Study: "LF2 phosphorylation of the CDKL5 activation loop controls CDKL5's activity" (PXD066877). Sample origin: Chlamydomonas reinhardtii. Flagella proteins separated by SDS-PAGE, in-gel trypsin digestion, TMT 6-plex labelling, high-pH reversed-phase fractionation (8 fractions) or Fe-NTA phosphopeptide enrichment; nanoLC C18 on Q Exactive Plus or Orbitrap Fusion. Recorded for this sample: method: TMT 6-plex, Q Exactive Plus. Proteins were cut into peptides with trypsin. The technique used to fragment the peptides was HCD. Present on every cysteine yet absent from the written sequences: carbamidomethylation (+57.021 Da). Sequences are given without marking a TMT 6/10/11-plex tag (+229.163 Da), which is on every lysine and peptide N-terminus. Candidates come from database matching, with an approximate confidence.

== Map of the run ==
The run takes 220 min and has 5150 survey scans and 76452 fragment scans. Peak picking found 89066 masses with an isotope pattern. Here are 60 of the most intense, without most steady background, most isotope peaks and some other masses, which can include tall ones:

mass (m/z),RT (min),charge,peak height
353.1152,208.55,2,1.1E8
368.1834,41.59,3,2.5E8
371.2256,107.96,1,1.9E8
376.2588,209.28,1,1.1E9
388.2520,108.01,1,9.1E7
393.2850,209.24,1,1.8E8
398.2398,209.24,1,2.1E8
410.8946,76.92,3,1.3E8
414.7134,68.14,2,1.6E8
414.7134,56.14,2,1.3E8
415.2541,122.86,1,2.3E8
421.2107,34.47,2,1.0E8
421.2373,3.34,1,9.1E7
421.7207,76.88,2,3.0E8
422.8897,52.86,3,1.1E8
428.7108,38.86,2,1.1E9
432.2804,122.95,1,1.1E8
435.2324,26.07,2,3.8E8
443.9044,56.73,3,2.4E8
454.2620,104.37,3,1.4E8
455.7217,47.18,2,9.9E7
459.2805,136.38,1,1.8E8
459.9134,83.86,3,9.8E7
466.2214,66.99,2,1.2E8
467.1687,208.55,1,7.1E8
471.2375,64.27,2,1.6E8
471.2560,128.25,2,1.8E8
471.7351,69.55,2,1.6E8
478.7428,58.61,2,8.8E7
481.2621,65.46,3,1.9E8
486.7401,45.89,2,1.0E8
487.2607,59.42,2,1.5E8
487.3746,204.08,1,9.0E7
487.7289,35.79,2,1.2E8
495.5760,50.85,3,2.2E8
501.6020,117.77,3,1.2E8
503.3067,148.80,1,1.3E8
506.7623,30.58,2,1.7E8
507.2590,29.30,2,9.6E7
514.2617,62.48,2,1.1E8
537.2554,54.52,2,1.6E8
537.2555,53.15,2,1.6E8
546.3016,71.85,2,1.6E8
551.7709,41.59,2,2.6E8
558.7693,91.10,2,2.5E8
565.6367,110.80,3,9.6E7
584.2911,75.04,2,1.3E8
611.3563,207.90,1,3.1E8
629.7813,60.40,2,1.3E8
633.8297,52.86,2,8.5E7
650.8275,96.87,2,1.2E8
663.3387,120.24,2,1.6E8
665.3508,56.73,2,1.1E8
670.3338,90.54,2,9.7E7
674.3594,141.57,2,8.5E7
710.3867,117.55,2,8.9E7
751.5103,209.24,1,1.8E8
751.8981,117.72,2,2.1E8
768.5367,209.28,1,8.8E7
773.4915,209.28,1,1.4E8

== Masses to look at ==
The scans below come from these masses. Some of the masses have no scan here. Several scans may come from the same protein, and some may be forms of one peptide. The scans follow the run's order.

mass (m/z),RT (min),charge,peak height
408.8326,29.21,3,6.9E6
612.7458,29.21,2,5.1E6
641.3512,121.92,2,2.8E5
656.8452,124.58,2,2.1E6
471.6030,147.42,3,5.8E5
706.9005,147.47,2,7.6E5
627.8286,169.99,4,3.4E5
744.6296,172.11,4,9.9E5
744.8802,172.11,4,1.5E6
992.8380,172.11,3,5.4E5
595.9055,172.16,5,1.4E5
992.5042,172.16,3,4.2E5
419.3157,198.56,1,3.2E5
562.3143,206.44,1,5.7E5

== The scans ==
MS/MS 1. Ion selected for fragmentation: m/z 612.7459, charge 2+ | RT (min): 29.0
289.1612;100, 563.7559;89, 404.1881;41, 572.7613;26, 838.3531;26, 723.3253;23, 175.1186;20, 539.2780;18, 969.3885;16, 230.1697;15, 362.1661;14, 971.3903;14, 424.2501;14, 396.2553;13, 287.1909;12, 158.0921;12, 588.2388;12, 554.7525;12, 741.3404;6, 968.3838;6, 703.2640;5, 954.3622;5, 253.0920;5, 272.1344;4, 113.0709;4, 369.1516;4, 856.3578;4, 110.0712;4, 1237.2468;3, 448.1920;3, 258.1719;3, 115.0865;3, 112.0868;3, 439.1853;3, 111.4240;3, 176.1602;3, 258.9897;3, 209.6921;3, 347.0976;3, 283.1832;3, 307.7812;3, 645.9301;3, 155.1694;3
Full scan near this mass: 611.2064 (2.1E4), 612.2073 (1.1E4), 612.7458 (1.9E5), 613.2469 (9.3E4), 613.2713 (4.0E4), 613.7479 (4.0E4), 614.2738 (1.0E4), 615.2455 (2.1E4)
Peak labels:
y1	175.1186
y3	289.1612
y4	404.1881
b1	287.1909
b2	424.2501
b3	539.2780
y1-NH3	158.0921
y3-NH3	272.1344
y6-H3PO4	588.2388
y7-H3PO4	703.2640
b5-H3PO4	723.3253
b5-H3PO4++	362.1661
b6-H3PO4	838.3531
b7-H3PO4++	448.1920
a2	396.2553
precursor-H3PO4++	563.7559
int HD	253.0920
imm H	110.0712
imm R-NH3	112.0868
tag ion	230.1697
Putative IDs:
- GHDS(ph)DDGGR	high, 99%
Source protein: Uncharacterized protein (CHLRE_16g679700v5, A0A2K3CV68)

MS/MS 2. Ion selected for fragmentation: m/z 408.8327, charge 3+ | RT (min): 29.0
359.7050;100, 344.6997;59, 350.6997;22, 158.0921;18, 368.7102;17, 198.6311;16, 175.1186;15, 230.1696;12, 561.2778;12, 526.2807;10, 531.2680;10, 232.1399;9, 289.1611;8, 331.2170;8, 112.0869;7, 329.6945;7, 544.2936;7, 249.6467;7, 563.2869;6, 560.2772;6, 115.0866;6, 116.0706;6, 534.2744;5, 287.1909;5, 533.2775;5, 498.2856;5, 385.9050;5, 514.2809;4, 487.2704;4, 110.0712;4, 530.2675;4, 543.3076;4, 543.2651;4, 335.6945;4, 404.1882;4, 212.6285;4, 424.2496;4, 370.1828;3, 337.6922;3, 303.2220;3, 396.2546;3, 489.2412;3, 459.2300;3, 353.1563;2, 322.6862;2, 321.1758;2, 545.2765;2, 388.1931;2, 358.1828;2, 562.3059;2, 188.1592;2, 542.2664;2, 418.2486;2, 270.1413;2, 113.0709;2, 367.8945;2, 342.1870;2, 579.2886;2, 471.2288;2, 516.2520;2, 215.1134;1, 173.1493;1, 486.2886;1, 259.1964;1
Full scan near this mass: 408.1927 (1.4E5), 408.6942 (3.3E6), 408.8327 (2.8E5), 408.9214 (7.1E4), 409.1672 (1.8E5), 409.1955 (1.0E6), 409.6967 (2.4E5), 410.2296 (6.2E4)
Same neutral mass as scan 1, at another charge and at about the same time. Recurring here: that scan's b1, b2, y1, y3 and y4.
Peak labels:
y1	175.1186
y2	232.1399
y3	289.1611
y4	404.1882
b1	287.1909
b2	424.2496
b2++	212.6285
b3++	270.1413
y1-NH3	158.0921
y2-NH3	215.1134
a1	259.1964
a2	396.2546
imm H	110.0712
imm R-NH3	112.0869
tag ion	230.1696
Putative IDs:
- GHDS(ph)DDGGR	high, 99%
Source protein: Uncharacterized protein (CHLRE_16g679700v5, A0A2K3CV68)

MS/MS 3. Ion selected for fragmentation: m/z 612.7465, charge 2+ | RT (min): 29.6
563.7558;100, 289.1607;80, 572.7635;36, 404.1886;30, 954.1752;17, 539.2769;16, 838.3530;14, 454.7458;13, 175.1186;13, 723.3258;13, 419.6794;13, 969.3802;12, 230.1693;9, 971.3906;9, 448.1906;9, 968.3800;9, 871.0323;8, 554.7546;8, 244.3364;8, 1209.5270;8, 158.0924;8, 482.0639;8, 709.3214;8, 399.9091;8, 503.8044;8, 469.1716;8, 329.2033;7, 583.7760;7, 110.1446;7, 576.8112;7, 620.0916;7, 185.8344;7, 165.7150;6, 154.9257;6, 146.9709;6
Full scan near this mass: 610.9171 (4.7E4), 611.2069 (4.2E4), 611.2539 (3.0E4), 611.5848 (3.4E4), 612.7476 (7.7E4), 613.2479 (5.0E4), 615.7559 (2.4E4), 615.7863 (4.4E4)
Same precursor as scan 1. Shared peaks include that scan's b3, y1, y3 and y4.
Peak labels:
y1	175.1186
y3	289.1607
y4	404.1886
b3	539.2769
y1-NH3	158.0924
b5-H3PO4	723.3258
b6-H3PO4	838.3530
b6-H3PO4++	419.6794
b7-H3PO4++	448.1906
precursor-H3PO4++	563.7558
tag ion	230.1693
Putative IDs:
- GHDS(ph)DDGGR	high, 99%
Source protein: Uncharacterized protein (CHLRE_16g679700v5, A0A2K3CV68)

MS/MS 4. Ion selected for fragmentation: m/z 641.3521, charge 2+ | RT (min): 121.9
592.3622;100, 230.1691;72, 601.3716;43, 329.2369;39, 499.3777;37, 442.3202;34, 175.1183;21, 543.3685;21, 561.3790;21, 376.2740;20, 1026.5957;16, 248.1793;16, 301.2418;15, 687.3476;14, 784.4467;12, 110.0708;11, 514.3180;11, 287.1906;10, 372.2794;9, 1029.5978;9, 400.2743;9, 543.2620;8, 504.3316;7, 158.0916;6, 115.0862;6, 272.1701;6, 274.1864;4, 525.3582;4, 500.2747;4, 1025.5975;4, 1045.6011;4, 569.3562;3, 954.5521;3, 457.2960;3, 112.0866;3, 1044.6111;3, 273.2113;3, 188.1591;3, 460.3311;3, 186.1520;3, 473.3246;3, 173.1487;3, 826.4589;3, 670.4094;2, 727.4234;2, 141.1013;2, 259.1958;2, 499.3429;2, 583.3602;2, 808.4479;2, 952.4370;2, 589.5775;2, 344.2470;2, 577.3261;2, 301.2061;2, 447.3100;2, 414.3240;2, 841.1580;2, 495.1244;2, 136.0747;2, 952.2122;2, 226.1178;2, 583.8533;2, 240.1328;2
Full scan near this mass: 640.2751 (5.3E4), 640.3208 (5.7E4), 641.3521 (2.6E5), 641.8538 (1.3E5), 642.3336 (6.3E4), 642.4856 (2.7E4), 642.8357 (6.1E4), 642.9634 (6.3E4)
Peak labels:
y1	376.2740
y2	504.3316
b1	287.1906
b2	400.2743
b3	457.2960
b4	514.3180
y4-H3PO4	670.4094
y5-H3PO4	727.4234
y6-H3PO4	784.4467
b7-H3PO4	808.4479
a1	259.1958
a2	372.2794
precursor-H3PO4++	592.3622
tag ion	230.1691
Putative IDs:
- GLGGPS(ph)QK	fairly high, 85%
Source protein: Uncharacterized protein (CHLRE_16g679700v5, A0A2K3CV68)

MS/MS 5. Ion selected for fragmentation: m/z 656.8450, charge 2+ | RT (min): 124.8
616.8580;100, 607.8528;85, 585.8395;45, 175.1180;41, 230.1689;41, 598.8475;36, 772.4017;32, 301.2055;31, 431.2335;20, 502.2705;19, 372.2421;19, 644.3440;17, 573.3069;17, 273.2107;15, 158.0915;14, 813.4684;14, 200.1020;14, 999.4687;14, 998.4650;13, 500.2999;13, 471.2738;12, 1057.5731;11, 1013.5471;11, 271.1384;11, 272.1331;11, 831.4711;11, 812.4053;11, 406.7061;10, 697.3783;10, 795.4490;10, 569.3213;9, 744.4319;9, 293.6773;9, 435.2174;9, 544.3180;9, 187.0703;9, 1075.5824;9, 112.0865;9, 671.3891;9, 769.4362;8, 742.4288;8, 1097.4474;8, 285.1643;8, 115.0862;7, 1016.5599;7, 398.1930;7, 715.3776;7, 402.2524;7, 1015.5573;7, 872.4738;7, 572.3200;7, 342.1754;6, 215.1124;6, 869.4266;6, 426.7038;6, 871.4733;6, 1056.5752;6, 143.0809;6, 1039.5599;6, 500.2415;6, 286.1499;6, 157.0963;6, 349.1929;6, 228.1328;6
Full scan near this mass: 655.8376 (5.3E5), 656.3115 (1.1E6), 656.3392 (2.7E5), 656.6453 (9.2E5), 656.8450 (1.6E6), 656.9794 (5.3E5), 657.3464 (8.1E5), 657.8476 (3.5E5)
Peak labels:
y1	175.1180
y5	544.3180
y7	744.4319
b1	301.2055
b2	402.2524
y1-NH3	158.0915
y2-NH3	272.1331
b3-H3PO4	471.2738
b4-H3PO4	572.3200
b5-H3PO4	671.3891
b6-H3PO4	742.4288
b7-H3PO4	813.4684
a1	273.2107
precursor-H3PO4++	607.8528
imm R-NH3	112.0865
tag ion	230.1689
Putative IDs:
- ATS(ph)TVAAINR	fairly high, 90%
Source protein: Uncharacterized protein (CHLRE_16g679700v5, A0A2K3CV68)

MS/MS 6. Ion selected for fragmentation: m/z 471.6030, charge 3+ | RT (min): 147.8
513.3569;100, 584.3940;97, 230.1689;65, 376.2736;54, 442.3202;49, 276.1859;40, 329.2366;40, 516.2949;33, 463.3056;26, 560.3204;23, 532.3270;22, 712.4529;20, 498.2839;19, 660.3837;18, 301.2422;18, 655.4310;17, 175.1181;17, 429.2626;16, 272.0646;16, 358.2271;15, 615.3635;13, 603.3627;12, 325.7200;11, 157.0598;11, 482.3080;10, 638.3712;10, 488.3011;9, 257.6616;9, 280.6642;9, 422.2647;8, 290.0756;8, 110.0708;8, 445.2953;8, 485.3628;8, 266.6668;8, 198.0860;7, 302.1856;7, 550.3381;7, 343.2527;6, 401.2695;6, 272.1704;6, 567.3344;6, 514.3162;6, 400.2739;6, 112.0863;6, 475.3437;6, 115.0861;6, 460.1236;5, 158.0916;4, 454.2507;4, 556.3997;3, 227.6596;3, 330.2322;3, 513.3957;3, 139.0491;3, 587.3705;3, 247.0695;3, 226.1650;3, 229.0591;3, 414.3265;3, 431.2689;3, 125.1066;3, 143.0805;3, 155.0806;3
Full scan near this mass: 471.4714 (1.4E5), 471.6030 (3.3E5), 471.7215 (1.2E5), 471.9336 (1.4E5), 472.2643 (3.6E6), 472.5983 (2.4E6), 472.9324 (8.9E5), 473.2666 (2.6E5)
Peak labels:
y1	376.2736
y2	463.3056
b1	329.2366
b2	442.3202
b3	513.3569
b4	584.3940
b5	655.4310
b6	712.4529
y2-H2O	445.2953
y3-H3PO4	532.3270
y3-H3PO4++	266.6668
y4-H3PO4	603.3627
y4-H3PO4++	302.1856
y5-H3PO4	660.3837
a1	301.2422
a2	414.3265
a3	485.3628
a4	556.3997
int AA-CO	115.0861
int AA	143.0805
tag ion	230.1689
Putative IDs:
- VLAAAGAS(ph)SK	fairly high, 95%
Source protein: Uncharacterized protein (CHLRE_16g679700v5, A0A2K3CV68)

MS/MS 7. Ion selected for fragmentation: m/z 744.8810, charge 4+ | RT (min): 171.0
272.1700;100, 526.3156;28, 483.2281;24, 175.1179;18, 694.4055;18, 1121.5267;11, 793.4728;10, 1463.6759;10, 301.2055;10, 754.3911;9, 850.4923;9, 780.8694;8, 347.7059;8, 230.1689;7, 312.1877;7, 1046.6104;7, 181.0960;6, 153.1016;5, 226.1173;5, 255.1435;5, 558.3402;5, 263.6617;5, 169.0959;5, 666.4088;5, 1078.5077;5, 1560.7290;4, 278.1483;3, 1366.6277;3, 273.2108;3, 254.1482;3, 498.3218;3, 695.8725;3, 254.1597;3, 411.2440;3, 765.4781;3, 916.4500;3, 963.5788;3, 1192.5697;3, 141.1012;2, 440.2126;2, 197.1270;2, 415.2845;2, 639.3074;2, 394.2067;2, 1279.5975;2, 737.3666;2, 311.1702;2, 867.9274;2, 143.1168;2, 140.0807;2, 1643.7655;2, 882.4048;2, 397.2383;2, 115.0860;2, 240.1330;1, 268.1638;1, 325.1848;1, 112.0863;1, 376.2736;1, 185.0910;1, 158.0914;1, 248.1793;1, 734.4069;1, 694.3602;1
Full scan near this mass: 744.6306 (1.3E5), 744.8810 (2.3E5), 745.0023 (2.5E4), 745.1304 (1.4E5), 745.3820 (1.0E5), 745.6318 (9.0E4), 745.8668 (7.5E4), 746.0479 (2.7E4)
Peak labels:
y1	175.1179
y2	272.1700
y6	754.3911
y18++	867.9274
y19++	916.4500
b1	301.2055
b3	526.3156
b5	694.4055
b6	793.4728
b7	850.4923
b8	963.5788
y1-NH3	158.0914
y2-H2O	254.1597
y2-NH3	255.1435
y6-NH3	737.3666
b9-H3PO4	1046.6104
a1	273.2108
a3	498.3218
a5	666.4088
a6	765.4781
int PA-CO	141.1012
int PA	169.0959
int PS	185.0910
int PQ	226.1173
int APA	240.1330
int PAV	268.1638
int APAA	311.1702
int PAVG	325.1848
int PQPA	394.2067
int PPSSA	440.2126
int DPNR	483.2281
imm R-NH3	112.0863
tag ion	230.1689
Putative IDs:
- APQPAVGLT(ph)PPSSAPAAAAAADPNRDPR with an M+1 precursor	fairly high, 90%
Source protein: Uncharacterized protein (CHLRE_16g679700v5, A0A2K3CV68)

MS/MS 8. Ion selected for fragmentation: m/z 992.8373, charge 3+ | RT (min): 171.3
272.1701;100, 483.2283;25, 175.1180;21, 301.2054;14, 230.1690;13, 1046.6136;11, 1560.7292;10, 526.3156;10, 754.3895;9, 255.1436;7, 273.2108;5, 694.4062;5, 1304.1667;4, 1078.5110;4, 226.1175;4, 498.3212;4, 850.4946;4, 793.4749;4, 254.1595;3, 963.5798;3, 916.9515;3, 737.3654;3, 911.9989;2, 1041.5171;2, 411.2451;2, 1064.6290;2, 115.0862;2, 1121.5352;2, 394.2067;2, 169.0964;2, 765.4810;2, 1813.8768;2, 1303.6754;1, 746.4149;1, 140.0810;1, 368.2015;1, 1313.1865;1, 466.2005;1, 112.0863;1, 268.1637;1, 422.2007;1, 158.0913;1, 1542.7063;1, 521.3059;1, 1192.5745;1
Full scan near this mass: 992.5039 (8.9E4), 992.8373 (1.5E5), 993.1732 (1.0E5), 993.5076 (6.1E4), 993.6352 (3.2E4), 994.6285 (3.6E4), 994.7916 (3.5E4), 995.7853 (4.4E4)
Peak labels:
y1	175.1180
y2	272.1701
y6	754.3895
b1	301.2054
b3	526.3156
b5	694.4062
b6	793.4749
b7	850.4946
b8	963.5798
b9	1064.6290
y1-NH3	158.0913
y2-H2O	254.1595
y2-NH3	255.1436
y6-NH3	737.3654
y19-H3PO4	1813.8768
b9-H2O	1046.6136
b26-H3PO4++	1303.6754
a1	273.2108
a3	498.3212
a6	765.4810
int PA	169.0964
int PQ	226.1175
int PAV	268.1637
int PNR	368.2015
int PQPA	394.2067
int DPNR	483.2283
imm R-NH3	112.0863
tag ion	230.1690
b26-H3PO4++ iso1	1304.1667
Putative IDs:
- APQPAVGLTPPSS(ph)APAAAAAADPNRDPR with an M+1 precursor	low, 40%
- APQPAVGLTPPS(ph)SAPAAAAAADPNRDPR with an M+1 precursor	low, 40%
- APQPAVGLT(ph)PPSSAPAAAAAADPNRDPR with an M+1 precursor	very low, 5%
Source protein: Uncharacterized protein (CHLRE_16g679700v5, A0A2K3CV68)

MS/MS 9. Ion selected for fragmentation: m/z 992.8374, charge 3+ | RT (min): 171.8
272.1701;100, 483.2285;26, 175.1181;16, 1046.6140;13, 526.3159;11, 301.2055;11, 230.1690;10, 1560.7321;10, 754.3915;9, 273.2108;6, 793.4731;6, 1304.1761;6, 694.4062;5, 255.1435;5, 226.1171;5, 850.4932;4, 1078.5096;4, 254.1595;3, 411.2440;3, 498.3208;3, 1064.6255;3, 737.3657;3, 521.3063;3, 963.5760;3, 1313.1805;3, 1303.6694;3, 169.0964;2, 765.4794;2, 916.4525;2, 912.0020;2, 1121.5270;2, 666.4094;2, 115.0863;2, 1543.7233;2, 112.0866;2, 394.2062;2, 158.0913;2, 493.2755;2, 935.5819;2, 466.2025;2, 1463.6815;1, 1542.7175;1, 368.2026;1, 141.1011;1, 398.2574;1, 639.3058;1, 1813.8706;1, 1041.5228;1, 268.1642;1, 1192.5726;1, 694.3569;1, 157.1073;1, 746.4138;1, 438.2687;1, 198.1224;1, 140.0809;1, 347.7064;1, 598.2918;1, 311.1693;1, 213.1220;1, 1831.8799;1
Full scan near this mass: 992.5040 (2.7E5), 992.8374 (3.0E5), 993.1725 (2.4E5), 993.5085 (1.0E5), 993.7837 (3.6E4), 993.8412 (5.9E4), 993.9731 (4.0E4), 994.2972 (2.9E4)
Peak labels:
y1	175.1181
y2	272.1701
y6	754.3915
y19	1831.8799
y19++	916.4525
b1	301.2055
b2	398.2574
b3	526.3159
b5	694.4062
b6	793.4731
b7	850.4932
b8	963.5760
y1-H2O	157.1073
y1-NH3	158.0913
y2-H2O	254.1595
y2-NH3	255.1435
y6-NH3	737.3657
y19-H2O	1813.8706
b9-H3PO4	1046.6140
b26-H3PO4++	1303.6694
a1	273.2108
a3	498.3208
a5	666.4094
a6	765.4794
a8	935.5819
int PA-CO	141.1011
int PA	169.0964
int PQ-CO	198.1224
int PQ	226.1171
int PAV	268.1642
int APAA	311.1693
int PNR	368.2026
int PQPA	394.2062
int PAVGL	438.2687
int DPNR	483.2285
int PQPAV	493.2755
imm R-NH3	112.0866
tag ion	230.1690
b26-H3PO4++ iso1	1304.1761
Putative IDs:
- APQPAVGLT(ph)PPSSAPAAAAAADPNRDPR with an M+1 precursor	medium, 65%
- APQPAVGLTPPSS(ph)APAAAAAADPNRDPR with an M+1 precursor	very low, 10%
- APQPAVGLTPPS(ph)SAPAAAAAADPNRDPR with an M+1 precursor	very low, 10%
Source protein: Uncharacterized protein (CHLRE_16g679700v5, A0A2K3CV68)

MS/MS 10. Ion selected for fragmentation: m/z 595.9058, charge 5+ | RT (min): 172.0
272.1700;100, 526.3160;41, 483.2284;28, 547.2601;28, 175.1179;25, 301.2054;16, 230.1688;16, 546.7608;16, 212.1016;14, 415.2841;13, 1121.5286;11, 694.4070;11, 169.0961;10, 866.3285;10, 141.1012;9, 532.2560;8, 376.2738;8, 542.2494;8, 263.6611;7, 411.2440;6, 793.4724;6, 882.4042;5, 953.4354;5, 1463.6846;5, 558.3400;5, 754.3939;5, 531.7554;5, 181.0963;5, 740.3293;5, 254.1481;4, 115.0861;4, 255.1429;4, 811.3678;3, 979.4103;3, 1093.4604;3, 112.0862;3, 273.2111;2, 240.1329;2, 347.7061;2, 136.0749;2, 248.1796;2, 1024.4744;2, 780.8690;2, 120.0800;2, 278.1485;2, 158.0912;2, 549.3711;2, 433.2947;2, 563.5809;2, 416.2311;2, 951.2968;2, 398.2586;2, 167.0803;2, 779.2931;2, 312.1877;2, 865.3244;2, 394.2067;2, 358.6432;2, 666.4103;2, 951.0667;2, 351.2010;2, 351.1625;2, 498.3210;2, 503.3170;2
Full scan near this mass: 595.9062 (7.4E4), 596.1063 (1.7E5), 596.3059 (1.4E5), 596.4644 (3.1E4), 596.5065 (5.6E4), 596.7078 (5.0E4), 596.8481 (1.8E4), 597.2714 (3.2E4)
Peak labels:
y1	175.1179
y2	272.1700
y6	754.3939
b1	301.2054
b2	398.2586
b3	526.3160
b5	694.4070
b6	793.4724
y1-NH3	158.0912
y2-NH3	255.1429
a1	273.2111
a3	498.3210
a5	666.4103
int PA-CO	141.1012
int PA	169.0961
int PN	212.1016
int APA	240.1329
int PQPA	394.2067
int DPNR	483.2284
imm R-NH3	112.0862
tag ion	230.1688
Putative IDs:
- APQPAVGLT(ph)PPSSAPAAAAAADPNRDPR	medium, 65%
- APQPAVGLTPPSS(ph)APAAAAAADPNRDPR	very low, 10%
- APQPAVGLTPPS(ph)SAPAAAAAADPNRDPR	very low, 10%
Source protein: Uncharacterized protein (CHLRE_16g679700v5, A0A2K3CV68)

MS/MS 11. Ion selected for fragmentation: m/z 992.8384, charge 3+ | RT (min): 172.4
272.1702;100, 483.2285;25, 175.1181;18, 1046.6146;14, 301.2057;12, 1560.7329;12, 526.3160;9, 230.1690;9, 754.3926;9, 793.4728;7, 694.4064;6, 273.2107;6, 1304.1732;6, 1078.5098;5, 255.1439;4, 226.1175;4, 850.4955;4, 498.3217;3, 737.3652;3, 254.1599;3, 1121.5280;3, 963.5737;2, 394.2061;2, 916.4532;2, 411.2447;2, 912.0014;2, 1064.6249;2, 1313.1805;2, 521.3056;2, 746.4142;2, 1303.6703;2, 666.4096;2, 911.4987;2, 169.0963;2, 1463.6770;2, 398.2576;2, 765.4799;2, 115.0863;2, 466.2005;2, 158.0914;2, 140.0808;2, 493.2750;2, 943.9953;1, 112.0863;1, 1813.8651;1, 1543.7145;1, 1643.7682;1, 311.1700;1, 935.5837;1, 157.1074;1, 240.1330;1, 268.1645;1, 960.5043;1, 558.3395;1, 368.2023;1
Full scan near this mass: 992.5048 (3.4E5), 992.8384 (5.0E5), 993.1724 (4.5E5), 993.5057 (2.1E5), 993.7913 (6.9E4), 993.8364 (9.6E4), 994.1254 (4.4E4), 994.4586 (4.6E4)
Peak labels:
y1	175.1181
y2	272.1702
y6	754.3926
y19++	916.4532
b1	301.2057
b2	398.2576
b3	526.3160
b5	694.4064
b6	793.4728
b7	850.4955
b8	963.5737
y1-H2O	157.1074
y1-NH3	158.0914
y2-H2O	254.1599
y2-NH3	255.1439
y6-NH3	737.3652
b9-H3PO4	1046.6146
b26-H3PO4++	1303.6703
a1	273.2107
a3	498.3217
a5	666.4096
a6	765.4799
a8	935.5837
int PA	169.0963
int PQ	226.1175
int APA	240.1330
int PAV	268.1645
int APAA	311.1700
int PNR	368.2023
int PQPA	394.2061
int DPNR	483.2285
int PQPAV	493.2750
imm R-NH3	112.0863
tag ion	230.1690
b26-H3PO4++ iso1	1304.1732
Putative IDs:
- APQPAVGLT(ph)PPSSAPAAAAAADPNRDPR with an M+1 precursor	low, 50%
- APQPAVGLTPPSS(ph)APAAAAAADPNRDPR with an M+1 precursor	very low, 20%
- APQPAVGLTPPS(ph)SAPAAAAAADPNRDPR with an M+1 precursor	very low, 20%
Source protein: Uncharacterized protein (CHLRE_16g679700v5, A0A2K3CV68)

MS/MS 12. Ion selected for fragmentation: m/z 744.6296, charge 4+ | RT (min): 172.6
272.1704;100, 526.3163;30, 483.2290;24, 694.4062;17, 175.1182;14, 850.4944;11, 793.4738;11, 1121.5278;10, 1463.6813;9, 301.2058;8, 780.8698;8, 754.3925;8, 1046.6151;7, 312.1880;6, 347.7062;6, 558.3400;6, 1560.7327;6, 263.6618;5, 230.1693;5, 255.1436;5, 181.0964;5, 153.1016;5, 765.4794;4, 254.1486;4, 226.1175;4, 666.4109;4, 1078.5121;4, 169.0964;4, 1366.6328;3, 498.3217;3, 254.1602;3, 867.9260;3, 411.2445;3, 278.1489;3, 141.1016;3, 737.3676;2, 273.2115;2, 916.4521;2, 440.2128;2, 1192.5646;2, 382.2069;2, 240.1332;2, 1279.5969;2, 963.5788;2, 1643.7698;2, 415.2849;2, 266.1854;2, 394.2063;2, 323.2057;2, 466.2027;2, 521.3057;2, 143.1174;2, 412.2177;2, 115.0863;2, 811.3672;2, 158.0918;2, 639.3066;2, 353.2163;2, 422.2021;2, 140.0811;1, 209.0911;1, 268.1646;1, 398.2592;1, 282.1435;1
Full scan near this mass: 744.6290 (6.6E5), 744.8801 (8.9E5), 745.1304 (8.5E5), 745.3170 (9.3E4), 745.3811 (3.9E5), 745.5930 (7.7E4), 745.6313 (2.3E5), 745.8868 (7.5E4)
Peak labels:
y1	175.1182
y2	272.1704
y6	754.3925
y18++	867.9260
y19++	916.4521
b1	301.2058
b2	398.2592
b3	526.3163
b5	694.4062
b6	793.4738
b7	850.4944
b8	963.5788
y1-NH3	158.0918
y2-H2O	254.1602
y2-NH3	255.1436
y6-NH3	737.3676
b9-H3PO4	1046.6151
a1	273.2115
a3	498.3217
a5	666.4109
a6	765.4794
int PA-CO	141.1016
int PA	169.0964
int PQ	226.1175
int APA	240.1332
int PAV	268.1646
int PPS	282.1435
int PAAAA	382.2069
int PQPA	394.2063
int PPSSA	440.2128
int DPNR	483.2290
tag ion	230.1693
Putative IDs:
- APQPAVGLT(ph)PPSSAPAAAAAADPNRDPR	fairly high, 90%
Source protein: Uncharacterized protein (CHLRE_16g679700v5, A0A2K3CV68)

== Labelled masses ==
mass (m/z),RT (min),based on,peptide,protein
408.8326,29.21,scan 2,GHDS(ph)DDGGR,Uncharacterized protein (A0A2K3CV68)
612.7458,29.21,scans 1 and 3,GHDS(ph)DDGGR,Uncharacterized protein (A0A2K3CV68)
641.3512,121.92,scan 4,GLGGPS(ph)QK,Uncharacterized protein (A0A2K3CV68)
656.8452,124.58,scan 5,ATS(ph)TVAAINR,Uncharacterized protein (A0A2K3CV68)
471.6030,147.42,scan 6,VLAAAGAS(ph)SK,Uncharacterized protein (A0A2K3CV68)
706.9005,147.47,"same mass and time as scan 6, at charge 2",VLAAAGAS(ph)SK,Uncharacterized protein (A0A2K3CV68)
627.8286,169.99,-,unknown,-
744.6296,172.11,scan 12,APQPAVGLT(ph)PPSSAPAAAAAADPNRDPR,Uncharacterized protein (A0A2K3CV68)
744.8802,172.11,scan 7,APQPAVGLT(ph)PPSSAPAAAAAADPNRDPR with an M+1 precursor,Uncharacterized protein (A0A2K3CV68)
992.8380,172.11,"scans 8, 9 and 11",APQPAVGLT(ph)PPSSAPAAAAAADPNRDPR with an M+1 precursor (site uncertain),Uncharacterized protein (A0A2K3CV68)
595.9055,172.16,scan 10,APQPAVGLT(ph)PPSSAPAAAAAADPNRDPR (site uncertain),Uncharacterized protein (A0A2K3CV68)
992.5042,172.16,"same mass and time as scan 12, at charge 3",APQPAVGLT(ph)PPSSAPAAAAAADPNRDPR,Uncharacterized protein (A0A2K3CV68)
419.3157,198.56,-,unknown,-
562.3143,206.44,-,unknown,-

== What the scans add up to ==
- Scans 1, 2, 3, 4, 5, 6, 7, 8, 9, 10, 11 and 12: 5 peptides of Uncharacterized protein (CHLRE_16g679700v5, A0A2K3CV68). These scans cover residues 87-96, 105-132, 595-603, 634-641 and 647-656 of its 695 residues.